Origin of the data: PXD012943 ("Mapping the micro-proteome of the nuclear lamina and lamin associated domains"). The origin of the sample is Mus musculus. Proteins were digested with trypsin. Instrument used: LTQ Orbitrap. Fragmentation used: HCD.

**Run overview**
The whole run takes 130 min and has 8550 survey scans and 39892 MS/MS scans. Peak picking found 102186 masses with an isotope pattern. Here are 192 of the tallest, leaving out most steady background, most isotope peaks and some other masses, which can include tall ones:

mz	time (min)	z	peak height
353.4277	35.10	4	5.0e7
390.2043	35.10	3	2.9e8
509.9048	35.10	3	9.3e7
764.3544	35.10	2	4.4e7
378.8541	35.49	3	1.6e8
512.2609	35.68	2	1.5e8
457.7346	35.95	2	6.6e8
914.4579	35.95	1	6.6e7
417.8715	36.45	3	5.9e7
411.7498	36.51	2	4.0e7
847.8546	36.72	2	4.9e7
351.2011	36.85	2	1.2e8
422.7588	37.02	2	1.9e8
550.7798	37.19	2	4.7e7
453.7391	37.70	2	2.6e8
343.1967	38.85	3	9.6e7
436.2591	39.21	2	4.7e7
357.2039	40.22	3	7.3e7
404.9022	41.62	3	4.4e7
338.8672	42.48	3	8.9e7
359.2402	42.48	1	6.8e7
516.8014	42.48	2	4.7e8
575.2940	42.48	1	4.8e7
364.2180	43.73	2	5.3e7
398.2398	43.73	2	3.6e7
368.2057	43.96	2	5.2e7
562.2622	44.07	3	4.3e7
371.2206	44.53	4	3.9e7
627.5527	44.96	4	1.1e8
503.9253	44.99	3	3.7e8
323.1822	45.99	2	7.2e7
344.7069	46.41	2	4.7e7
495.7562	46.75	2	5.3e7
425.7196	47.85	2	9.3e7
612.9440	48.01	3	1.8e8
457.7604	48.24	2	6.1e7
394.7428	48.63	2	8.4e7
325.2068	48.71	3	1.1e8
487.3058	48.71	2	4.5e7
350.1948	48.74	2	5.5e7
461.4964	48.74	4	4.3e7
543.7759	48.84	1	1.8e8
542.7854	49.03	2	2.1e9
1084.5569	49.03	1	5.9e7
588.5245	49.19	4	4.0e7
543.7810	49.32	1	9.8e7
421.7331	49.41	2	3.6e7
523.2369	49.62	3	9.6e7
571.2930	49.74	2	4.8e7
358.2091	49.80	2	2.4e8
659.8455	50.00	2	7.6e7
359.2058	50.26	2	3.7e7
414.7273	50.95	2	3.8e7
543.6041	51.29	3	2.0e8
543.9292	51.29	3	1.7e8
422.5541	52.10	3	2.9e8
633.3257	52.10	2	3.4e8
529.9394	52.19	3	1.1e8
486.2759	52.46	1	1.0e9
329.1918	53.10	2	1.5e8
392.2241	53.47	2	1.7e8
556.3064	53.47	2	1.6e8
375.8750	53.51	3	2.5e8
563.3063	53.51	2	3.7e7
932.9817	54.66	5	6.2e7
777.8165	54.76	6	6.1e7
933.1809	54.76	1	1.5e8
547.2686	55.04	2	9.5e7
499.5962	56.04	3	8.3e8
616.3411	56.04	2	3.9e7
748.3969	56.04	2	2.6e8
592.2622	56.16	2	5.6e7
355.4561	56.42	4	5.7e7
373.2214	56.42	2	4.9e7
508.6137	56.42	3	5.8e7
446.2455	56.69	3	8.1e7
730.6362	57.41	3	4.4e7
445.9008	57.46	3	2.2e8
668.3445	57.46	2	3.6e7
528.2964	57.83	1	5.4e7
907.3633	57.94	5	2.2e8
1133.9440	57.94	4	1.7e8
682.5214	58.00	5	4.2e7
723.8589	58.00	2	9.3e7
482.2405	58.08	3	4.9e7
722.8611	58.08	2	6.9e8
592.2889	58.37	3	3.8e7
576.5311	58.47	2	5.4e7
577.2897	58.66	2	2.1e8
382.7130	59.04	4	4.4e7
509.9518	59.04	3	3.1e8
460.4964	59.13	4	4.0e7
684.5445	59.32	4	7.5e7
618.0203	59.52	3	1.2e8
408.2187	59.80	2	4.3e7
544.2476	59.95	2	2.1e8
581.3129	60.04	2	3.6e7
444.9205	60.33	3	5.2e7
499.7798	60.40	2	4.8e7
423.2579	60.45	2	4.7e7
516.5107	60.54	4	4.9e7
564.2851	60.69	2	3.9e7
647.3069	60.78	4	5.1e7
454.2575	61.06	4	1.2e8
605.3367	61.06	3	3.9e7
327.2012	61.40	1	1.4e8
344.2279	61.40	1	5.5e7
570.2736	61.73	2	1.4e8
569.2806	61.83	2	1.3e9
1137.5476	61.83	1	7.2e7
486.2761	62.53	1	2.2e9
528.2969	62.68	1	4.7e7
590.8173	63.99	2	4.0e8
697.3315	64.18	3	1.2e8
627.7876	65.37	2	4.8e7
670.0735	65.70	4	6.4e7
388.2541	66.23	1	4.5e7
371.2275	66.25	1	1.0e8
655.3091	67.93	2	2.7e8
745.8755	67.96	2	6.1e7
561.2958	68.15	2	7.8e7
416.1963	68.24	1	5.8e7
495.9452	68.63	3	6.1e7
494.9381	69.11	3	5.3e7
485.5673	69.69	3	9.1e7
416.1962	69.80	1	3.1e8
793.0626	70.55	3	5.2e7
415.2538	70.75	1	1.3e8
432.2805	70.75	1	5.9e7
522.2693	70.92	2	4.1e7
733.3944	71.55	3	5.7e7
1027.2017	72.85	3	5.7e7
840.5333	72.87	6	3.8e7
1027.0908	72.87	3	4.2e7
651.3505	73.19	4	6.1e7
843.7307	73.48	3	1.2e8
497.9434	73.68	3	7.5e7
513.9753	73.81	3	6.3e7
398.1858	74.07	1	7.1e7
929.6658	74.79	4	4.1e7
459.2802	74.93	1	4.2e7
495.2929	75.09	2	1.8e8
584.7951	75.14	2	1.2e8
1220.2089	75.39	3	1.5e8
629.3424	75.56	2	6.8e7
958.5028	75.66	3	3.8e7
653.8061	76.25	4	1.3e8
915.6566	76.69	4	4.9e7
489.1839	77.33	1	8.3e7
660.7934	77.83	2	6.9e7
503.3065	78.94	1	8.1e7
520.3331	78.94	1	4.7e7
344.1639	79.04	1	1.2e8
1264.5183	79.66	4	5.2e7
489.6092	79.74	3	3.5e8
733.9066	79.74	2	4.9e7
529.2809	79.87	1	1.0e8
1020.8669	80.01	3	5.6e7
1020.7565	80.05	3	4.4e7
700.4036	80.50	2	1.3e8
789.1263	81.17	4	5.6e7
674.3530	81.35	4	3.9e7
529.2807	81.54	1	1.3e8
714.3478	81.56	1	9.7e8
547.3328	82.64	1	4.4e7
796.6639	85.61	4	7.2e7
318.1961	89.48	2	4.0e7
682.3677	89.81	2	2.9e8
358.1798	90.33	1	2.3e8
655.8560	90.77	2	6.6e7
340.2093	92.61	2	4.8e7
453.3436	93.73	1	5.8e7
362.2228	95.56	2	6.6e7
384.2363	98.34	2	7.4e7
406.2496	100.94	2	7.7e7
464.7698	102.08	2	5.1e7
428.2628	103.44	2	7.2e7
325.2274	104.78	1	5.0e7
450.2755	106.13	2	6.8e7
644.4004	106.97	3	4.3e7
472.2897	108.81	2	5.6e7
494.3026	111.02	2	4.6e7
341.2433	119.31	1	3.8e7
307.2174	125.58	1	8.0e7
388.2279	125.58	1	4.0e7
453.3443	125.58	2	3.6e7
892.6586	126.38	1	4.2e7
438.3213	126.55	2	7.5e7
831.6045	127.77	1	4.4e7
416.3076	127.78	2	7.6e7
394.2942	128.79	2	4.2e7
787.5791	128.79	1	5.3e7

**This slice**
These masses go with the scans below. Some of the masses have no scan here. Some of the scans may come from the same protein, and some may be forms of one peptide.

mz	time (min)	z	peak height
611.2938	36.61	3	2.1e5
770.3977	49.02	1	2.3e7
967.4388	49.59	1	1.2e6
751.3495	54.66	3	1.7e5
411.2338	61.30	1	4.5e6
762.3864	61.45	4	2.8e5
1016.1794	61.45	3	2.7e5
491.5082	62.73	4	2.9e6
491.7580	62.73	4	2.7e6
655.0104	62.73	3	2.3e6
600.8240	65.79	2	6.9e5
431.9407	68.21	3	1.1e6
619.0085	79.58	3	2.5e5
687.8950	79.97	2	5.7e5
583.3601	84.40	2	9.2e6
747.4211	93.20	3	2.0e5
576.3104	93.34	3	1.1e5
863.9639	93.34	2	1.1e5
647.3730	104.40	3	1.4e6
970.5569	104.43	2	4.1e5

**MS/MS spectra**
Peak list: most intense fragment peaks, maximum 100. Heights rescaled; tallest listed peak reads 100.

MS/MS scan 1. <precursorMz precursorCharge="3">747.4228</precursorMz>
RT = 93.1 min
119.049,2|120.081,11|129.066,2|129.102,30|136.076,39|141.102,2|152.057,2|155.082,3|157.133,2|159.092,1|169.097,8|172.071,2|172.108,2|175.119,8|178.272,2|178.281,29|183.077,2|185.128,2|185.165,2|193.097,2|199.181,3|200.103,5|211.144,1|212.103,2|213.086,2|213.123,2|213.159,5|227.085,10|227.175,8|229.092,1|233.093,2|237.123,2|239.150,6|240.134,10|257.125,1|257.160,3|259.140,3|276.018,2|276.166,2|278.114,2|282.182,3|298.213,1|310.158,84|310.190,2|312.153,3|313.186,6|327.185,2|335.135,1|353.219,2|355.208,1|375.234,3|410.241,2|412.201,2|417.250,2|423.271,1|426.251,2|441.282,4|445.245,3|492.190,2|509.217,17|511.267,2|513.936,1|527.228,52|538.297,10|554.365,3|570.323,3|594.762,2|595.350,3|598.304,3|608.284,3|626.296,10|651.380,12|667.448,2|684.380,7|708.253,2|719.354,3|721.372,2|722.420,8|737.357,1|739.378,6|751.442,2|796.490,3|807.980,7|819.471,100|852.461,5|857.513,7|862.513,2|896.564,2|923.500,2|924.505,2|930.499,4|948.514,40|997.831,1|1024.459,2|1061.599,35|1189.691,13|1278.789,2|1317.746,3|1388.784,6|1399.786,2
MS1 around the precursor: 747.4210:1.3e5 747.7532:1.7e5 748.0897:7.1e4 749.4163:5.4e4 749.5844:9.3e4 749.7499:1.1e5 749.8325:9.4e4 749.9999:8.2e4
Peaks accounted for: immonium Y (136.076), internal PA-28 (141.102), internal LA-28 (157.133), internal PA (169.097), internal AQ-28 (172.108), y1 (175.119), internal LA (185.128), internal VL-28 (185.165), internal LL-28 (199.181), internal AQ (200.103), internal VL (213.159), internal LL (227.175), internal QK (257.160), y2-17 (259.140), y2 (276.166), internal PAI (282.182), internal LLA (298.213), internal LAQ (313.186), y3 (375.234), y7^2 (410.241), internal GK[+226.0776] (412.201), internal LAQK (441.282), internal PAIY (445.245), b3-18 (509.217), internal GK[+226.0776]V (511.267), b3 (527.228), y4 (538.297), y10^2 (595.350), a4 (598.304), b4-18 (608.284), b4 (626.296), y5 (651.380), b5-18 (721.372), y6 (722.420), b5 (739.378), y13^2 (751.442), y14^2 (807.980), y7 (819.471), b6 (852.461), y15^2 (857.513), b7 (923.500), b15-18^2 (924.505), y8-18 (930.499), y8 (948.514), y9 (1061.599), y10 (1189.691), y11 (1317.746), y12 (1388.784)
Match: DGK[+226.0776]VLLAQKLEPAIYVTR 0.90
From: Proliferation marker protein Ki-67 (Mki67, E9PVX6)

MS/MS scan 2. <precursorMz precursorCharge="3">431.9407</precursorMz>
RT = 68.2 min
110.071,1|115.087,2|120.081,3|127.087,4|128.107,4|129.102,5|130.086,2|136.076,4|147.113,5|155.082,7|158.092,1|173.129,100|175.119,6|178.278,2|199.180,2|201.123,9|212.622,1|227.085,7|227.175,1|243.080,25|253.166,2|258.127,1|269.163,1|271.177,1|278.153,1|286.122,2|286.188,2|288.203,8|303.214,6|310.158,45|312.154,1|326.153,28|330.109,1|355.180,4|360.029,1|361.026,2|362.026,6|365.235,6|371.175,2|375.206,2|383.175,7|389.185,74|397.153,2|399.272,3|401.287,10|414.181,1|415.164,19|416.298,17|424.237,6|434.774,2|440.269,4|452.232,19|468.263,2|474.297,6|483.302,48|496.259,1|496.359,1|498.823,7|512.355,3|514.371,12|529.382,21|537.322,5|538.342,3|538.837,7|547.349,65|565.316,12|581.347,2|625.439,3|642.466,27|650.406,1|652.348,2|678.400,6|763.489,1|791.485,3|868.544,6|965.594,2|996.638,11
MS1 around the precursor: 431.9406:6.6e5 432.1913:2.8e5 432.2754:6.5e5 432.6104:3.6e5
Peaks accounted for: y1-18 (129.102), y1-17 (130.086), y1 (147.113), a2 (173.129), b2 (201.123), y2-17 (286.188), y2 (303.214), y7^3 (365.235), y3-17 (399.272), y3 (416.298), internal IILR (496.359), y6^2 (498.823), y4-17 (512.355), y4 (529.382), y7-17^2 (538.837), y7^2 (547.349), internal LPK[+226.0776] (565.316), internal K[+226.0776]II (581.347), y5-17 (625.439), y5 (642.466), b4 (652.348), internal LPK[+226.0776]I (678.400), internal PK[+226.0776]IIL (791.485), y6 (996.638)
Match: SLPK[+226.0776]IILRK 0.90
From: Proliferation marker protein Ki-67 (Mki67, E9PVX6)

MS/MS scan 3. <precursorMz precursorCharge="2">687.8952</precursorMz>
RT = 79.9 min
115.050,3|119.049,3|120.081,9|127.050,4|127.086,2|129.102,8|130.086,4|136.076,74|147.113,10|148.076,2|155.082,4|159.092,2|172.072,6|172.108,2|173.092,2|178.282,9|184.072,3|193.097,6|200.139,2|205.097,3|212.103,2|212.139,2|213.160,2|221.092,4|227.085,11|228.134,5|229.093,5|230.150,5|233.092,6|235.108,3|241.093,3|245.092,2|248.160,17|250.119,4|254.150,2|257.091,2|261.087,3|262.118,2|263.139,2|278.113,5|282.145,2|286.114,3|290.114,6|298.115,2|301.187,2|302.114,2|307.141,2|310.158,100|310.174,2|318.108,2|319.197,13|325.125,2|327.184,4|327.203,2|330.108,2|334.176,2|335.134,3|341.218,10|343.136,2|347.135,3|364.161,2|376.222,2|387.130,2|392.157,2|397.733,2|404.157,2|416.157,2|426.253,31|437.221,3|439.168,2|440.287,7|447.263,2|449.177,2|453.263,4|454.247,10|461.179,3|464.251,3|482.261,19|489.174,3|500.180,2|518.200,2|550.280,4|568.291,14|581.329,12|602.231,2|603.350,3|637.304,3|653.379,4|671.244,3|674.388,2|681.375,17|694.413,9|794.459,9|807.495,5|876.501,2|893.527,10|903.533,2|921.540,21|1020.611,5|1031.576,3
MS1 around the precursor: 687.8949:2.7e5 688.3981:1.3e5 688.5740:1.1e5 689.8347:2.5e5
Peaks accounted for: y1-18 (129.102), y1-17 (130.086), immonium Y (136.076), y1 (147.113), internal AT-18 (155.082), internal AT (173.092), internal NI-28 (200.139), internal IV (213.160), internal NI (228.134), y2-18 (230.150), internal YA (235.108), y2 (248.160), internal VY (263.139), y3-18 (301.187), y3 (319.197), a1 (327.184), internal VNI (327.203), internal VYA (334.176), internal NII (341.218), internal IVY (376.222), b5^2 (397.733), a2 (426.253), b2-17 (437.221), internal VNII (440.287), b6^2 (447.263), b2 (454.247), y4-18 (464.251), y4 (482.261), b3-18 (550.280), b3 (568.291), y5 (581.329), a4 (653.379), b4 (681.375), y6 (694.413), b5 (794.459), y7 (807.495), b6-17 (876.501), b6 (893.527), y8-18 (903.533), y8 (921.540), y9 (1020.611)
Match: K[+226.0776]VNIIVYATK 0.90
From: Proliferation marker protein Ki-67 (Mki67, E9PVX6)

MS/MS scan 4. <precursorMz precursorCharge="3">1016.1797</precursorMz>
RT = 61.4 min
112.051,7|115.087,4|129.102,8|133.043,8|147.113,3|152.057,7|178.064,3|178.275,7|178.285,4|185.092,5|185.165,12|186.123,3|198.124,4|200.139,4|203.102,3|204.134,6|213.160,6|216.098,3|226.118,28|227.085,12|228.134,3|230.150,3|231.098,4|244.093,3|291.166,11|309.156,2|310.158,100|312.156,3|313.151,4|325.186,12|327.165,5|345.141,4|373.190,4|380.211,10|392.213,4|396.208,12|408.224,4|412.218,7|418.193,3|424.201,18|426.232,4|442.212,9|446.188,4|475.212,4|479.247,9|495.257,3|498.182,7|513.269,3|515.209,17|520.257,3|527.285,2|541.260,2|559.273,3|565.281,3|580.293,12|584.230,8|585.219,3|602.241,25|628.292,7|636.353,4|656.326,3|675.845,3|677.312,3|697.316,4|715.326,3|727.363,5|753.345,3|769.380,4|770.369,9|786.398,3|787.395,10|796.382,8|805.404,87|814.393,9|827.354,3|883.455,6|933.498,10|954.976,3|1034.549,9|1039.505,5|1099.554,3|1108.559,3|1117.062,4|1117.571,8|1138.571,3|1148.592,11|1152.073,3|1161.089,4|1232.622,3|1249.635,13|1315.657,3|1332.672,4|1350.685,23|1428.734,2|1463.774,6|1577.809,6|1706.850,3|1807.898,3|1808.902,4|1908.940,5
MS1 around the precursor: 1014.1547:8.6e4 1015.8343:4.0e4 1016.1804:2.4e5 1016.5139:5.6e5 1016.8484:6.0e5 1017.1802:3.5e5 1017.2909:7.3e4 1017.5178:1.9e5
Peaks accounted for: y1-18 (129.102), immonium C(cam) (133.043), y1 (147.113), a2 (185.165), y2-18 (186.123), y2 (204.134), b2 (213.160), y3 (291.166), internal PQT-18 (309.156), internal SPQ (313.151), internal PQV (325.186), internal PQT (327.165), internal TEN (345.141), b3 (373.190), y4 (392.213), internal SPQV (412.218), internal TTNT (418.193), internal PQVT (426.232), internal TTEN (446.188), y5 (479.247), b7^2 (520.257), internal PQVTT (527.285), y6 (580.293), internal C[+57.0215]K[+226.0776]S-18 (584.230), internal C[+57.0215]K[+226.0776]S (602.241), internal LC[+57.0215]K[+226.0776] (628.292), internal PQVTTE (656.326), y13^2 (675.845), internal LC[+57.0215]K[+226.0776]S (715.326), b4 (727.363), a5 (786.398), y8-18 (787.395), b5-18 (796.382), y8 (805.404), b5 (814.393), y9 (933.498), y18^2 (954.976), y10 (1034.549), b7 (1039.505), y21-17^2 (1108.559), y21^2 (1117.062), y21^2 M+1 (1117.571), b8 (1138.571), y11 (1148.592), y22-17^2 (1152.073), b19-18^2 (1161.089), y12 (1249.635), y13-18 (1332.672), y13 (1350.685), y14 (1463.774), y15 (1577.809), y16 (1706.850), y17 (1807.898), y17 M+1 (1808.902), y18 (1908.940)
Match: VLC[+57.0215]K[+226.0776]SPQVTTENITTNTKPQTSTSGK 0.90
From: Proliferation marker protein Ki-67 (Mki67, E9PVX6)

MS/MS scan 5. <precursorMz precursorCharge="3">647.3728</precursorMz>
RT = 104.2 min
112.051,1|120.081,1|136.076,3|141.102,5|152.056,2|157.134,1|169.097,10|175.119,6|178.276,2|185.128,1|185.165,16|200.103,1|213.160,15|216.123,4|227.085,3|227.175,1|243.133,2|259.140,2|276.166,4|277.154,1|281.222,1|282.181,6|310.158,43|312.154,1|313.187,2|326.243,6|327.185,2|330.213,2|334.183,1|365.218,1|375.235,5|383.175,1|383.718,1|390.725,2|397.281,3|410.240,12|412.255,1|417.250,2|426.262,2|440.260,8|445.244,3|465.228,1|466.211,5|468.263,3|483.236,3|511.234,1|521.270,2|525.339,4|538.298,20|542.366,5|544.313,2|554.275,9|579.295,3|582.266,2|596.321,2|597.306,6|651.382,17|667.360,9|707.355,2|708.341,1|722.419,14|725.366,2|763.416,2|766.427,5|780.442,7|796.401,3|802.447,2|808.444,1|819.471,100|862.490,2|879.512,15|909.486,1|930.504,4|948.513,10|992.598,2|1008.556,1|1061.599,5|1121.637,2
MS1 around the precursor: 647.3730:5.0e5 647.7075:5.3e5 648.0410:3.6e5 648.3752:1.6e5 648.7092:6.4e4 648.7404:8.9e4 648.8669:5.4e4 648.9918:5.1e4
Relative to scan 1, the neutral mass is about 300.15 Da lighter. Recurring here: scan 1's y3, y4, y5, y6, y7, y7^2, y8 and y9.
Peaks accounted for: immonium Y (136.076), internal PA-28 (141.102), internal LA-28 (157.134), internal PA (169.097), y1 (175.119), internal LA (185.128), a2 (185.165), internal AQ (200.103), b2 (213.160), internal LL (227.175), internal LE (243.133), y2-17 (259.140), y2 (276.166), internal IY (277.154), internal PAI (282.181), internal LAQ (313.187), b3 (326.243), y3 (375.235), b4 (397.281), y7^2 (410.240), b6^2 (440.260), internal PAIY (445.244), internal K[+226.0776]L (468.263), internal QK[+226.0776] (483.236), y4-17 (521.270), b5 (525.339), y4 (538.298), internal PAIYV (544.313), internal AQK[+226.0776] (554.275), internal K[+226.0776]LE-18 (579.295), internal QK[+226.0776]L (596.321), internal K[+226.0776]LE (597.306), y5 (651.382), internal LAQK[+226.0776] (667.360), y6 (722.419), internal QK[+226.0776]LE (725.366), y11-18^2 (763.416), y7-17 (802.447), y7 (819.471), b6-17 (862.490), b6 (879.512), y8-18 (930.504), y8 (948.513), b7 (992.598), y9 (1061.599), b8 (1121.637)
Match: VLLAQK[+226.0776]LEPAIYVTR 0.90
From: Proliferation marker protein Ki-67 (Mki67, E9PVX6)

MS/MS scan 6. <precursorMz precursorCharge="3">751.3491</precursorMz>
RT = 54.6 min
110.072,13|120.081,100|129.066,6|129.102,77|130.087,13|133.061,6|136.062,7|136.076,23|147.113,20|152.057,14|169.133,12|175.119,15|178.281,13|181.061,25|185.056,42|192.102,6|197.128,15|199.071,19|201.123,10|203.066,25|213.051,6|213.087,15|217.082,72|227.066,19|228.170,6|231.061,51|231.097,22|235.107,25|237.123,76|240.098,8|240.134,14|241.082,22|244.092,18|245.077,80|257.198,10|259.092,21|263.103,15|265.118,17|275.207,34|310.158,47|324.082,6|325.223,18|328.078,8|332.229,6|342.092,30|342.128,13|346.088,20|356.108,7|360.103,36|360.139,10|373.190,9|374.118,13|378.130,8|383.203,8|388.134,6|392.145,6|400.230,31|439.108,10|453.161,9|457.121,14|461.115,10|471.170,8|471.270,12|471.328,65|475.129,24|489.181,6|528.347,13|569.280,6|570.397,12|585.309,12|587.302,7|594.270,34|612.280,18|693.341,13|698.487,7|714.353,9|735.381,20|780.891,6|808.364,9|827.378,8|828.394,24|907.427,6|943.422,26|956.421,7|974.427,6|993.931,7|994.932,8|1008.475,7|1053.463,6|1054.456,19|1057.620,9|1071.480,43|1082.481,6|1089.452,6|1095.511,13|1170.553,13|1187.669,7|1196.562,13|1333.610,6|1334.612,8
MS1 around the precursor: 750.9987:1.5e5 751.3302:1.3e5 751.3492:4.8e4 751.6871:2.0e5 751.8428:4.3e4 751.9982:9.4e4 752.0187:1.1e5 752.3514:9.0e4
Peaks accounted for: y1 (175.119), b2-18 (240.098), b2-17 (241.082), y3-17 (383.203), y3 (400.230), y4 (471.270), y5 (585.309), b3-18 (594.270), b3 (612.280), b4-18 (693.341), y6 (714.353), b5-18 (808.364), y7 (828.394), y8 (943.422), y9-18 (1053.463), y9-17 (1054.456), y9 (1071.480), b7 (1082.481), y10 (1170.553)
Match: EQK[+226.0776]VDQQVQDNENAPQR 0.90
From: Proliferation marker protein Ki-67 (Mki67, E9PVX6)

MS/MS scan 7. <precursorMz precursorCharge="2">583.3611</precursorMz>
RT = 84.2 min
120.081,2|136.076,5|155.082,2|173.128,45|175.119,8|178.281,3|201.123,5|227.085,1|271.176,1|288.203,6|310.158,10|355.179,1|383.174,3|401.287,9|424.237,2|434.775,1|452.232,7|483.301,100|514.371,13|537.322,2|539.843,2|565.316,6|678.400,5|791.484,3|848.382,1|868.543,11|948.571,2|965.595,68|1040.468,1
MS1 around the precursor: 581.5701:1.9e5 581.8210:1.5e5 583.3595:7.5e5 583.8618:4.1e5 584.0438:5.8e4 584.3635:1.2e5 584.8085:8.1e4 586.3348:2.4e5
Relative to scan 2, this peptide measures about 128.09 Da lighter. Shared peaks include that scan's b2. Moved by the same mass: scan 2's y2 to 175.119 (y1 here), y3 to 288.203 (y2 here), y4 to 401.287 (y3 here), y5 to 514.371 (y4 here), y6 to 868.543 (y5 here).
Peaks accounted for: a2 (173.128), y1 (175.119), b2 (201.123), y2-17 (271.176), y2 (288.203), y3 (401.287), internal PK[+226.0776]-28 (424.237), y5^2 (434.775), internal PK[+226.0776] (452.232), y6^2 (483.301), y4 (514.371), y7^2 (539.843), internal LPK[+226.0776] (565.316), internal LPK[+226.0776]I (678.400), internal PK[+226.0776]IIL (791.484), y5 (868.543), y6-17 (948.571), y6 (965.595)
Match: SLPK[+226.0776]IILR 0.90
From: Proliferation marker protein Ki-67 (Mki67, E9PVX6)

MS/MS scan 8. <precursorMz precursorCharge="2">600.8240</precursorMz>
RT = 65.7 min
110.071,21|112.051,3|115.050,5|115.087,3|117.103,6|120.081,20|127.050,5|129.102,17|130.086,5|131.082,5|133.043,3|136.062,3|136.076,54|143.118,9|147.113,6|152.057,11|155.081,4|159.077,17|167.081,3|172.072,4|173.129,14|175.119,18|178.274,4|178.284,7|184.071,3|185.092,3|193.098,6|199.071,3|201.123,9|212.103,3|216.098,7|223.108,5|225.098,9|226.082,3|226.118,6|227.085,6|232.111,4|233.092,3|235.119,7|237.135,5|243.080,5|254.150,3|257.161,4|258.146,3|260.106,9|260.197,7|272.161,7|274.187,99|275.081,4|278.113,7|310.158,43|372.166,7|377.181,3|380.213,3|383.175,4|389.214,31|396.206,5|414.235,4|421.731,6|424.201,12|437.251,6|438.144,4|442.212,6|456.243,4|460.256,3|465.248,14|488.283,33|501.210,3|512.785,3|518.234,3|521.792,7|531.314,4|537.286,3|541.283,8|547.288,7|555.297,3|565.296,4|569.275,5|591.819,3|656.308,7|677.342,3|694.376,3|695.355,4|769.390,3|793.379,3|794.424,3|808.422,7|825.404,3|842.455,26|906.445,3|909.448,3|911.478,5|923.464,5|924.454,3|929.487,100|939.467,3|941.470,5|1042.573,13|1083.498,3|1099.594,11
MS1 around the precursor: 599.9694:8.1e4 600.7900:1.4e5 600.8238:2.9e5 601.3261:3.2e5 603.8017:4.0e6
Peaks accounted for: a2 (131.082), b2 (159.077), internal LS-28 (173.129), y1 (175.119), internal LS (201.123), b3-18 (254.150), y2-17 (257.161), internal GLS (258.146), b3 (272.161), y2 (274.187), y3 (389.214), y5^2 (421.731), internal SK[+226.0776]-18 (424.201), internal SK[+226.0776] (442.212), y6-18^2 (456.243), y6^2 (465.248), y4 (488.283), y7-18^2 (512.785), y7^2 (521.792), internal LSK[+226.0776]-18 (537.286), internal SK[+226.0776]V (541.283), internal LSK[+226.0776] (555.297), internal K[+226.0776]VD (569.275), precursor-18^2 (591.819), internal SK[+226.0776]VD (656.308), b5-18 (695.355), b6-18 (794.424), y5 (842.455), b7-18 (909.448), y6-18 (911.478), y6 (929.487), y7 (1042.573), y8 (1099.594)
Match: TGLSK[+226.0776]VDVR 0.90
From: Proliferation marker protein Ki-67 (Mki67, E9PVX6)

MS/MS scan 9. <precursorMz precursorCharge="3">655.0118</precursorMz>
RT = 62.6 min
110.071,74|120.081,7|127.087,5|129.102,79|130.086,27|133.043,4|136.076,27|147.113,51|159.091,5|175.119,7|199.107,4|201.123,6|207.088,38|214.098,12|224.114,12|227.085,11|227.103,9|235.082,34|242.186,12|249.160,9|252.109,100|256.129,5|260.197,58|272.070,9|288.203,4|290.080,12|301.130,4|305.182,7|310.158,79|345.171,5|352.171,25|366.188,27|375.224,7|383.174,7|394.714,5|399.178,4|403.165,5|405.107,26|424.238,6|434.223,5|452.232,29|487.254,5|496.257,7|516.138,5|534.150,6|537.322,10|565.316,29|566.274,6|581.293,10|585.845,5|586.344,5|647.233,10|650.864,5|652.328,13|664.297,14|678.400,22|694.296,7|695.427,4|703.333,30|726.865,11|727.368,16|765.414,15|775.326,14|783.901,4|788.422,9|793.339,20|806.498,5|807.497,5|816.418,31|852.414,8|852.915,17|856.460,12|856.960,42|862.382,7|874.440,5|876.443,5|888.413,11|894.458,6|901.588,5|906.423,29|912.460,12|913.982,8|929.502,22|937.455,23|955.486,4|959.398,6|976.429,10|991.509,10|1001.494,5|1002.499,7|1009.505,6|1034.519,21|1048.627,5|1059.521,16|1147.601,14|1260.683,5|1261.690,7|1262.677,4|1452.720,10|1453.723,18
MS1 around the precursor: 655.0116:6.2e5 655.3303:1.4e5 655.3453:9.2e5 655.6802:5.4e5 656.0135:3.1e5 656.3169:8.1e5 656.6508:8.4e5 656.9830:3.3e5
Peaks accounted for: immonium H (110.071), y1-18 (129.102), y1-17 (130.086), immonium C(cam) (133.043), y1 (147.113), a2 (224.114), b2-17 (235.082), y2-18 (242.186), b2 (252.109), y2 (260.197), internal EC[+57.0215]-18 (272.070), internal EC[+57.0215] (290.080), b4^2 (352.171), y3 (375.224), internal LEC[+57.0215] (403.165), internal C[+57.0215]ED (405.107), internal PK[+226.0776]-28 (424.238), internal PK[+226.0776] (452.232), internal EC[+57.0215]ED (534.150), internal PK[+226.0776]I (565.316), internal NPK[+226.0776] (566.274), b8^2 (585.845), b8^2 M+1 (586.344), y5 (664.297), internal PK[+226.0776]IL (678.400), b4 (703.333), y6-18 (775.326), a5 (788.422), y6 (793.339), internal PK[+226.0776]ILK (806.498), b5 (816.418), b12^2 (852.414), y12^2 (856.460), y7-18 (888.413), y7 (906.423), b6 (929.502), y8 (1034.519), y9 (1147.601), y10 (1260.683), y10 M+1 (1261.690)
Match: HNPK[+226.0776]ILKLEC[+57.0215]EDIK 0.90
From: Proliferation marker protein Ki-67 (Mki67, E9PVX6)

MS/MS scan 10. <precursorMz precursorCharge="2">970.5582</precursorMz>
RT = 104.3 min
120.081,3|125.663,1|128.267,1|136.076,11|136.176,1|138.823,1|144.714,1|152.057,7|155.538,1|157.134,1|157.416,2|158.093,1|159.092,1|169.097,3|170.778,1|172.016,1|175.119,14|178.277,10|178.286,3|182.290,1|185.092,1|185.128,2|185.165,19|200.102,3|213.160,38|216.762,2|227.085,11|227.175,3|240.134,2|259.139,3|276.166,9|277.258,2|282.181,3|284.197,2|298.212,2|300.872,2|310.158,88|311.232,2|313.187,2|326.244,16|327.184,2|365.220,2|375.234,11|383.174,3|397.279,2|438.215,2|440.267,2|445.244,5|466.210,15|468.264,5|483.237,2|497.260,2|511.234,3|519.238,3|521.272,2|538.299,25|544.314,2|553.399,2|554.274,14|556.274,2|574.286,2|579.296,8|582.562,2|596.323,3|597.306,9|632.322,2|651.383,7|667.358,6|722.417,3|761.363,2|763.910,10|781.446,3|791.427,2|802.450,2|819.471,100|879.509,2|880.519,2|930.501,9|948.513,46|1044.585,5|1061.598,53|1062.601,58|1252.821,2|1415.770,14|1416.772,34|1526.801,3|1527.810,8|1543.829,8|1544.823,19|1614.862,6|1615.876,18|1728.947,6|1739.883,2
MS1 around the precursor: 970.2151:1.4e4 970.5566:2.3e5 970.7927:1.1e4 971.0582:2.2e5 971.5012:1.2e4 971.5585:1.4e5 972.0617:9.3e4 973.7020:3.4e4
The same neutral mass as scan 5, at another charge and at about the same time. Shared peaks include that scan's y2, y3, y4, y5, y6, y7, y8 and y9.
Peaks accounted for: immonium Y (136.076), internal LA-28 (157.134), y1-17 (158.093), internal PA (169.097), y1 (175.119), internal LA (185.128), a2 (185.165), internal AQ (200.102), b2 (213.160), internal LL (227.175), y2-17 (259.139), y2 (276.166), internal PAI (282.181), internal LLA (298.212), internal LAQ (313.187), b3 (326.244), y3 (375.234), b4 (397.279), internal K[+226.0776]L-28 (440.267), internal PAIY (445.244), internal K[+226.0776]L (468.264), internal QK[+226.0776] (483.237), y4-17 (521.272), y4 (538.299), internal PAIYV (544.314), internal AQK[+226.0776] (554.274), internal K[+226.0776]LE-18 (579.296), internal QK[+226.0776]L (596.323), internal K[+226.0776]LE (597.306), y5 (651.383), internal LAQK[+226.0776] (667.358), y6 (722.417), y11-17^2 (763.910), y7-17 (802.450), y7 (819.471), b6 (879.509), b6 M+1 (880.519), y8-18 (930.501), y8 (948.513), y9 (1061.598), y9 M+1 (1062.601), y10 (1415.770), y11-17 (1526.801), y11 (1543.829), y12 (1614.862)
Match: VLLAQK[+226.0776]LEPAIYVTR 0.90
From: Proliferation marker protein Ki-67 (Mki67, E9PVX6)

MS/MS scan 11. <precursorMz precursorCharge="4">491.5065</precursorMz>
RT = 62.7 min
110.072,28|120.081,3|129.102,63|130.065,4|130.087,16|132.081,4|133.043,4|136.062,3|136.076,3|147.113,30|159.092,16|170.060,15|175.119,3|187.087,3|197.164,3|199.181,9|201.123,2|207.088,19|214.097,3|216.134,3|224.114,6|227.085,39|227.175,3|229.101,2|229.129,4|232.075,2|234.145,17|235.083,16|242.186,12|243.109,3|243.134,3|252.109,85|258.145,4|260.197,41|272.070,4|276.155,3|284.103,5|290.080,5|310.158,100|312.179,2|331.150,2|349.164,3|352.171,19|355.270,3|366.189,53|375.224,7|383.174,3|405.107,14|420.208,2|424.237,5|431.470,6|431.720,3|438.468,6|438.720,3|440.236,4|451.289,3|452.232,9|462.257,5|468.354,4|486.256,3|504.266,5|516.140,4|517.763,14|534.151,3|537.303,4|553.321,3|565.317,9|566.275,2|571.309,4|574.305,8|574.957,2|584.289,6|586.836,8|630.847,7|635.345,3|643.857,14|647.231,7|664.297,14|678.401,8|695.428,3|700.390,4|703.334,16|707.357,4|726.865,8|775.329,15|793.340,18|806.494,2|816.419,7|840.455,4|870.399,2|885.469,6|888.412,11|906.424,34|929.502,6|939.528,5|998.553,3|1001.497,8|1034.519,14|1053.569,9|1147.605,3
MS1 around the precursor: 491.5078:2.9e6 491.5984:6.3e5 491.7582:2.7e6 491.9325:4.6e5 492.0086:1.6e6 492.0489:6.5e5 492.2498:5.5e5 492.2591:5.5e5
The same neutral mass as scan 9, at another charge and at about the same time. Recurring here: that scan's y1, y2, y3, y5, y6, y7, y8 and y9.
Peaks accounted for: immonium H (110.072), y1-18 (129.102), y1-17 (130.087), immonium C(cam) (133.043), y1 (147.113), internal IL-28 (199.181), a2 (224.114), internal IL (227.175), b2-17 (235.083), y2-18 (242.186), internal LE (243.134), b2 (252.109), y2 (260.197), internal EC[+57.0215]-18 (272.070), internal EC[+57.0215] (290.080), b3-18 (331.150), b3 (349.164), b4^2 (352.171), internal ILK (355.270), y3 (375.224), internal C[+57.0215]ED (405.107), internal PK[+226.0776]-28 (424.237), internal PK[+226.0776] (452.232), internal ILKL (468.354), y4-18 (486.256), y4 (504.266), y8^2 (517.763), internal EC[+57.0215]ED (534.151), internal PK[+226.0776]I (565.317), internal NPK[+226.0776] (566.275), y12^3 (571.309), y9^2 (574.305), y10^2 (630.847), y5 (664.297), internal PK[+226.0776]IL (678.401), b4 (703.334), y6-18 (775.329), y6 (793.340), internal PK[+226.0776]ILK (806.494), b5 (816.419), y7-18 (888.412), y7 (906.424), b6 (929.502), y8 (1034.519), y9 (1147.605)
Match: HNPK[+226.0776]ILKLEC[+57.0215]EDIK 0.90
From: Proliferation marker protein Ki-67 (Mki67, E9PVX6)

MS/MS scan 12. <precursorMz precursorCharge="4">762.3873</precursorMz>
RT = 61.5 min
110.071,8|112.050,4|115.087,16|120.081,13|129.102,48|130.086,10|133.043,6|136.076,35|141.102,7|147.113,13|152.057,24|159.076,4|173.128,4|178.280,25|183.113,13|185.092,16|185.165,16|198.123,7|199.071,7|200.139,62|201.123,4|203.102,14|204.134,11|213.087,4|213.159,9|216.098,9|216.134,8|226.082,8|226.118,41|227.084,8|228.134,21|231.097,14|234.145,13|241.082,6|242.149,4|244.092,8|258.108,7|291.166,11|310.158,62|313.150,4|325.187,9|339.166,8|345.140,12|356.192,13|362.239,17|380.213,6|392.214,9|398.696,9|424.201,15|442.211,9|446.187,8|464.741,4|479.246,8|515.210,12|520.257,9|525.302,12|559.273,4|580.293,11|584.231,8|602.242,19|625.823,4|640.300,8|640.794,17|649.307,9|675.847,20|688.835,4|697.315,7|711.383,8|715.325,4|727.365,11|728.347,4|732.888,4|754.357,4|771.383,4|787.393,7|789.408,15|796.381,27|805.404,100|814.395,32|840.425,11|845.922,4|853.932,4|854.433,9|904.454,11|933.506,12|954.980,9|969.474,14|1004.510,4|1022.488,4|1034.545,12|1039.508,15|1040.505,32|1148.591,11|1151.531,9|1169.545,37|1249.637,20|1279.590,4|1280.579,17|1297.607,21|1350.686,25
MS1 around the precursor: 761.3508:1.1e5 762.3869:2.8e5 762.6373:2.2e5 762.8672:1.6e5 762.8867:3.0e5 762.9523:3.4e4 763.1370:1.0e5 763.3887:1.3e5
Same neutral mass as scan 4, in a different charge state and at about the same time. Shared peaks include scan 4's y8, y9, y10, y11, y12, y13, y13^2 and y18^2.
Peaks accounted for: y1-18 (129.102), y1-17 (130.086), immonium C(cam) (133.043), y1 (147.113), a2 (185.165), y2 (204.134), b2 (213.159), y3 (291.166), internal SPQ (313.150), internal PQV (325.187), internal TEN (345.140), y4 (392.214), b5-18^2 (398.696), internal TTEN (446.187), y5 (479.246), b7^2 (520.257), y6 (580.293), internal C[+57.0215]K[+226.0776]S-18 (584.231), internal C[+57.0215]K[+226.0776]S (602.242), y13^2 (675.847), internal LC[+57.0215]K[+226.0776]S (715.325), b4 (727.365), y8-18 (787.393), y15^2 (789.408), b5-18 (796.381), y8 (805.404), b5 (814.395), y16^2 (853.932), y17^2 (904.454), y9 (933.506), y18^2 (954.980), y19^2 (1004.510), b7-17 (1022.488), y10 (1034.545), b7 (1039.508), y11 (1148.591), y12 (1249.637), y13 (1350.686)
Match: VLC[+57.0215]K[+226.0776]SPQVTTENITTNTKPQTSTSGK 0.90
From: Proliferation marker protein Ki-67 (Mki67, E9PVX6)

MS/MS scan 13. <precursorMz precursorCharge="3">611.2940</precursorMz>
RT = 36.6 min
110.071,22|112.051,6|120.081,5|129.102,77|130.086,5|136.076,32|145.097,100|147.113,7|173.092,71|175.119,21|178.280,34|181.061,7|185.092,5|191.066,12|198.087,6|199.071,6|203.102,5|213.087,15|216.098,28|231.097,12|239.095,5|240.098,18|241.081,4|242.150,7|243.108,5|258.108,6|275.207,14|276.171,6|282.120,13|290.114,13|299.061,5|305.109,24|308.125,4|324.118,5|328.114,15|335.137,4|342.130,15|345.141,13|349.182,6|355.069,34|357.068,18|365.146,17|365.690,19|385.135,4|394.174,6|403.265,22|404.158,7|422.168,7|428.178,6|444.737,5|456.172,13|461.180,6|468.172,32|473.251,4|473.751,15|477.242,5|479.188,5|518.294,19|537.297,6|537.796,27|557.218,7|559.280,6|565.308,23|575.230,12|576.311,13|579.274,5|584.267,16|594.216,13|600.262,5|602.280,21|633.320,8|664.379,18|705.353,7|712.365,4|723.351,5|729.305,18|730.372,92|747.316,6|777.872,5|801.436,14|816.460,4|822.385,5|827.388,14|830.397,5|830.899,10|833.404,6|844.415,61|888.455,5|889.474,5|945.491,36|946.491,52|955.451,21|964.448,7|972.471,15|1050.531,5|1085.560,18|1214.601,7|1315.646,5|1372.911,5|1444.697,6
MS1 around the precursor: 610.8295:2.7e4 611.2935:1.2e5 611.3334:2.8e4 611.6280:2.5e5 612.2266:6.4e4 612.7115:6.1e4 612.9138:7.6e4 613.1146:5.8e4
Peaks accounted for: y1-18 (129.102), y1-17 (130.086), a2 (145.097), y1 (147.113), b2 (173.092), y2 (275.207), internal PDD (328.114), internal SQE (345.141), y7^2 (365.690), internal PDDG (385.135), y4 (403.265), internal PDDGA (456.172), y5 (518.294), internal PDDGAK (584.267), b6-18 (600.262), y6 (633.320), y7-18 (712.365), b7-18 (729.305), y7 (730.372), b7 (747.316), y14-18^2 (777.872), y8-17 (827.388), y15^2 (830.397), y8 (844.415), y9-17 (955.451), y9 (972.471), y10 (1085.560), y11 (1214.601), y12 (1315.646), y13 (1444.697)
Match: TASQETELQNPDDGAKK 0.99
From: Proliferation marker protein Ki-67 (Mki67, E9PVX6)

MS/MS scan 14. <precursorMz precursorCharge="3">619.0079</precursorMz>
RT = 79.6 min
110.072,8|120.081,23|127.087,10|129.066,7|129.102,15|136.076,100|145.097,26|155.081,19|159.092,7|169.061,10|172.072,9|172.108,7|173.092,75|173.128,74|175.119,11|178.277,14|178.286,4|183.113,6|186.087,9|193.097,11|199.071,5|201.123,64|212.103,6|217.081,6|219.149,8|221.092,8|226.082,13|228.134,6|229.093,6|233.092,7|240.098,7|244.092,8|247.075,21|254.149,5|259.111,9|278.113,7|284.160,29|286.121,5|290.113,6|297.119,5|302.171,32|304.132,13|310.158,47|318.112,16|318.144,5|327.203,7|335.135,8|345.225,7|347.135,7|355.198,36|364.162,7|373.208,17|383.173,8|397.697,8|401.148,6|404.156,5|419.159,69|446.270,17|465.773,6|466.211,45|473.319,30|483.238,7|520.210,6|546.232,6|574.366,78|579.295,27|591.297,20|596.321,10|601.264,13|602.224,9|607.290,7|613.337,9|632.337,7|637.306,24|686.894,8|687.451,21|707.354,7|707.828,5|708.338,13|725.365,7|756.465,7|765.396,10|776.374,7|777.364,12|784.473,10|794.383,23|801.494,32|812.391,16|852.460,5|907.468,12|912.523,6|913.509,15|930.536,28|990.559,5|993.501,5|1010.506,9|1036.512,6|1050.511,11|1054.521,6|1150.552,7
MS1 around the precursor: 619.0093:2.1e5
Peaks accounted for: y1-18 (129.102), b5-18^2 (397.697), y8^2 (465.773), b2-17 (466.211), y4 (473.319), b2 (483.238), y5 (574.366), b3-17 (579.295), b3 (596.321), precursor-17^3 (613.337), y12^2 (686.894), y6 (687.451), b4-18 (707.354), b4-17 (708.338), b4 (725.365), y7-17 (784.473), b5-18 (794.383), y7 (801.494), b5 (812.391), b6-18 (907.468), y8-18 (912.523), y8-17 (913.509), y8 (930.536), b7-18 (1036.512), b7 (1054.521), b8-18 (1150.552)
Match: QK[+226.0776]LESIENLTGLRK 0.75
From: Proliferation marker protein Ki-67 (Mki67, E9PVX6), if the peptide is right

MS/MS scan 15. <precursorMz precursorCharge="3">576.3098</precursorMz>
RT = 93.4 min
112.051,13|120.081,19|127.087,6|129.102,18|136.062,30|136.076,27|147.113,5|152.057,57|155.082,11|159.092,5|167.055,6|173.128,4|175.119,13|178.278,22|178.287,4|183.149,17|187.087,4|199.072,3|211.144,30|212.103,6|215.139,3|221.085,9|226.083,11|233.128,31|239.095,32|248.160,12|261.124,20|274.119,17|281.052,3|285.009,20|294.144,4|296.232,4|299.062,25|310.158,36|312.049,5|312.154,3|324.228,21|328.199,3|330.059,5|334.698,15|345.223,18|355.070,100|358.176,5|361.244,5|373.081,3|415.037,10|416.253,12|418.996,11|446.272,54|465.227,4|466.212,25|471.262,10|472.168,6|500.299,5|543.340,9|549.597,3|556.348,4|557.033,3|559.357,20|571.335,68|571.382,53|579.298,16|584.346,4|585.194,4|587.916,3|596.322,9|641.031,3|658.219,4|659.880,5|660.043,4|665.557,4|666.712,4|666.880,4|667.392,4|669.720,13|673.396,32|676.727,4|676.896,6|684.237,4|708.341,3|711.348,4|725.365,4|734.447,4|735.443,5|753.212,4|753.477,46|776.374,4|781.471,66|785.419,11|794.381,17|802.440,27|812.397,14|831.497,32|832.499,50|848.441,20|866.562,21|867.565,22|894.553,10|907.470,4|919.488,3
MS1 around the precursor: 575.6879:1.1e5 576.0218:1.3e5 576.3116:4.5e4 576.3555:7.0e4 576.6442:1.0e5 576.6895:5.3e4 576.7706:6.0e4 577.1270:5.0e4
Peaks accounted for: y1 (175.119), y3-17 (328.199), y3 (345.223), y4 (446.272), b2-18 (465.227), b2-17 (466.212), y5 (559.357), b3-17 (579.298), b3 (596.322), y6 (673.396), b4-17 (708.341), b4 (725.365), y7-17 (785.419), b5-18 (794.381), y7 (802.440), b5 (812.397), b6-18 (907.470)
Match: QK[+226.0776]LESIENLTGLR 0.90
From: Proliferation marker protein Ki-67 (Mki67, E9PVX6)

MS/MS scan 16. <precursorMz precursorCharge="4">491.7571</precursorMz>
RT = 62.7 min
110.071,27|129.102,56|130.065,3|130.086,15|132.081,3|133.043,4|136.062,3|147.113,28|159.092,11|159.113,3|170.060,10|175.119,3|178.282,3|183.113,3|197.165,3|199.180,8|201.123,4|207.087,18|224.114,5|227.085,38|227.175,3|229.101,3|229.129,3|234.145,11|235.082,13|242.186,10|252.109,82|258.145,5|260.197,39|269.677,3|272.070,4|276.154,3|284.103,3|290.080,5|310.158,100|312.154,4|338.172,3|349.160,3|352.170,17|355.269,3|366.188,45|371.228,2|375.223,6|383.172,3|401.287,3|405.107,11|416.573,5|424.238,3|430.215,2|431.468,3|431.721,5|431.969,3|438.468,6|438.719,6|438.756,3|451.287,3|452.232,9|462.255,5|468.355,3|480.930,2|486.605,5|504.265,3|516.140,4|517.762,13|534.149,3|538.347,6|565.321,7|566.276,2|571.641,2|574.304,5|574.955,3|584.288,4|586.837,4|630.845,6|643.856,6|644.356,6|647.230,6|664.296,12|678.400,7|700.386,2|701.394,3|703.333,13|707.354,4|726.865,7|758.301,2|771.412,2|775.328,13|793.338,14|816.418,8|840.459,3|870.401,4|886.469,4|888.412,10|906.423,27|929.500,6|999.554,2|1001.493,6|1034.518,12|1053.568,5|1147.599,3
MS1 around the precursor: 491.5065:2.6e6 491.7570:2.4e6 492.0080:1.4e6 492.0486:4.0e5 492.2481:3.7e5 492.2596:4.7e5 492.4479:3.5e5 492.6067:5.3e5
Peaks accounted for: immonium H (110.071), y1-18 (129.102), y1-17 (130.086), immonium C(cam) (133.043), y1 (147.113), internal IL-28 (199.180), a2 (224.114), internal IL (227.175), b2-17 (235.082), y2-18 (242.186), b2 (252.109), y2 (260.197), internal EC[+57.0215]-18 (272.070), internal EC[+57.0215] (290.080), b3 (349.160), b4^2 (352.170), internal ILK (355.269), internal KLE (371.228), y3 (375.223), internal C[+57.0215]ED (405.107), internal PK[+226.0776]-28 (424.238), internal PK[+226.0776] (452.232), internal ILKL (468.355), y4 (504.265), y8^2 (517.762), internal EC[+57.0215]ED (534.149), internal NPK[+226.0776] (566.276), y9^2 (574.304), y10^2 (630.845), y5 (664.296), internal PK[+226.0776]IL (678.400), b4 (703.333), y6-18 (775.328), y6 (793.338), b5 (816.418), y7-18 (888.412), y7 (906.423), b6 (929.500), y8 (1034.518), y9 (1147.599)
Match: HNPK[+226.0776]ILKLEC[+57.0215]EDIK via the M+1 peak 0.90
From: Proliferation marker protein Ki-67 (Mki67, E9PVX6)

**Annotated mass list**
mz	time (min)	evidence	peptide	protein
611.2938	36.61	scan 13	TASQETELQNPDDGAKK	Mki67
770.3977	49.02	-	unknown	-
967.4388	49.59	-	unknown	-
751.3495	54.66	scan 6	EQK[+226.0776]VDQQVQDNENAPQR	Mki67
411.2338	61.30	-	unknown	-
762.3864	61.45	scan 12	VLC[+57.0215]K[+226.0776]SPQVTTENITTNTKPQTSTSGK	Mki67
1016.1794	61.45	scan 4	VLC[+57.0215]K[+226.0776]SPQVTTENITTNTKPQTSTSGK	Mki67
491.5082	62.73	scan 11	HNPK[+226.0776]ILKLEC[+57.0215]EDIK	Mki67
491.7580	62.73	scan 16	HNPK[+226.0776]ILKLEC[+57.0215]EDIK via the M+1 peak	Mki67
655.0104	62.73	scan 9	HNPK[+226.0776]ILKLEC[+57.0215]EDIK	Mki67
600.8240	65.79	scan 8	TGLSK[+226.0776]VDVR	Mki67
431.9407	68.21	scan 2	SLPK[+226.0776]IILRK	Mki67
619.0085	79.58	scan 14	QK[+226.0776]LESIENLTGLRK (uncertain)	Mki67, if the peptide is right
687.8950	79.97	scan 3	K[+226.0776]VNIIVYATK	Mki67
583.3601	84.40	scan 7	SLPK[+226.0776]IILR	Mki67
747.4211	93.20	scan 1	DGK[+226.0776]VLLAQKLEPAIYVTR	Mki67
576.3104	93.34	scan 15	QK[+226.0776]LESIENLTGLR	Mki67
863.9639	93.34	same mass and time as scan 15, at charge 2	QK[+226.0776]LESIENLTGLR	Mki67
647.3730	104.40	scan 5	VLLAQK[+226.0776]LEPAIYVTR	Mki67
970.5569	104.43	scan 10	VLLAQK[+226.0776]LEPAIYVTR	Mki67

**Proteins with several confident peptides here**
- Scans 1, 2, 3, 4, 5, 6, 7, 8, 9, 10, 11, 12, 13, 15 and 16: 11 peptides of Proliferation marker protein Ki-67 (Mki67, E9PVX6). These scans cover residues 851-867, 945-954, 996-1021, 1044-1057, 1132-1140, 1419-1431, 1601-1609, 2361-2378 and 3059-3075 of its 3177 residues. Scan 14 may belong here too.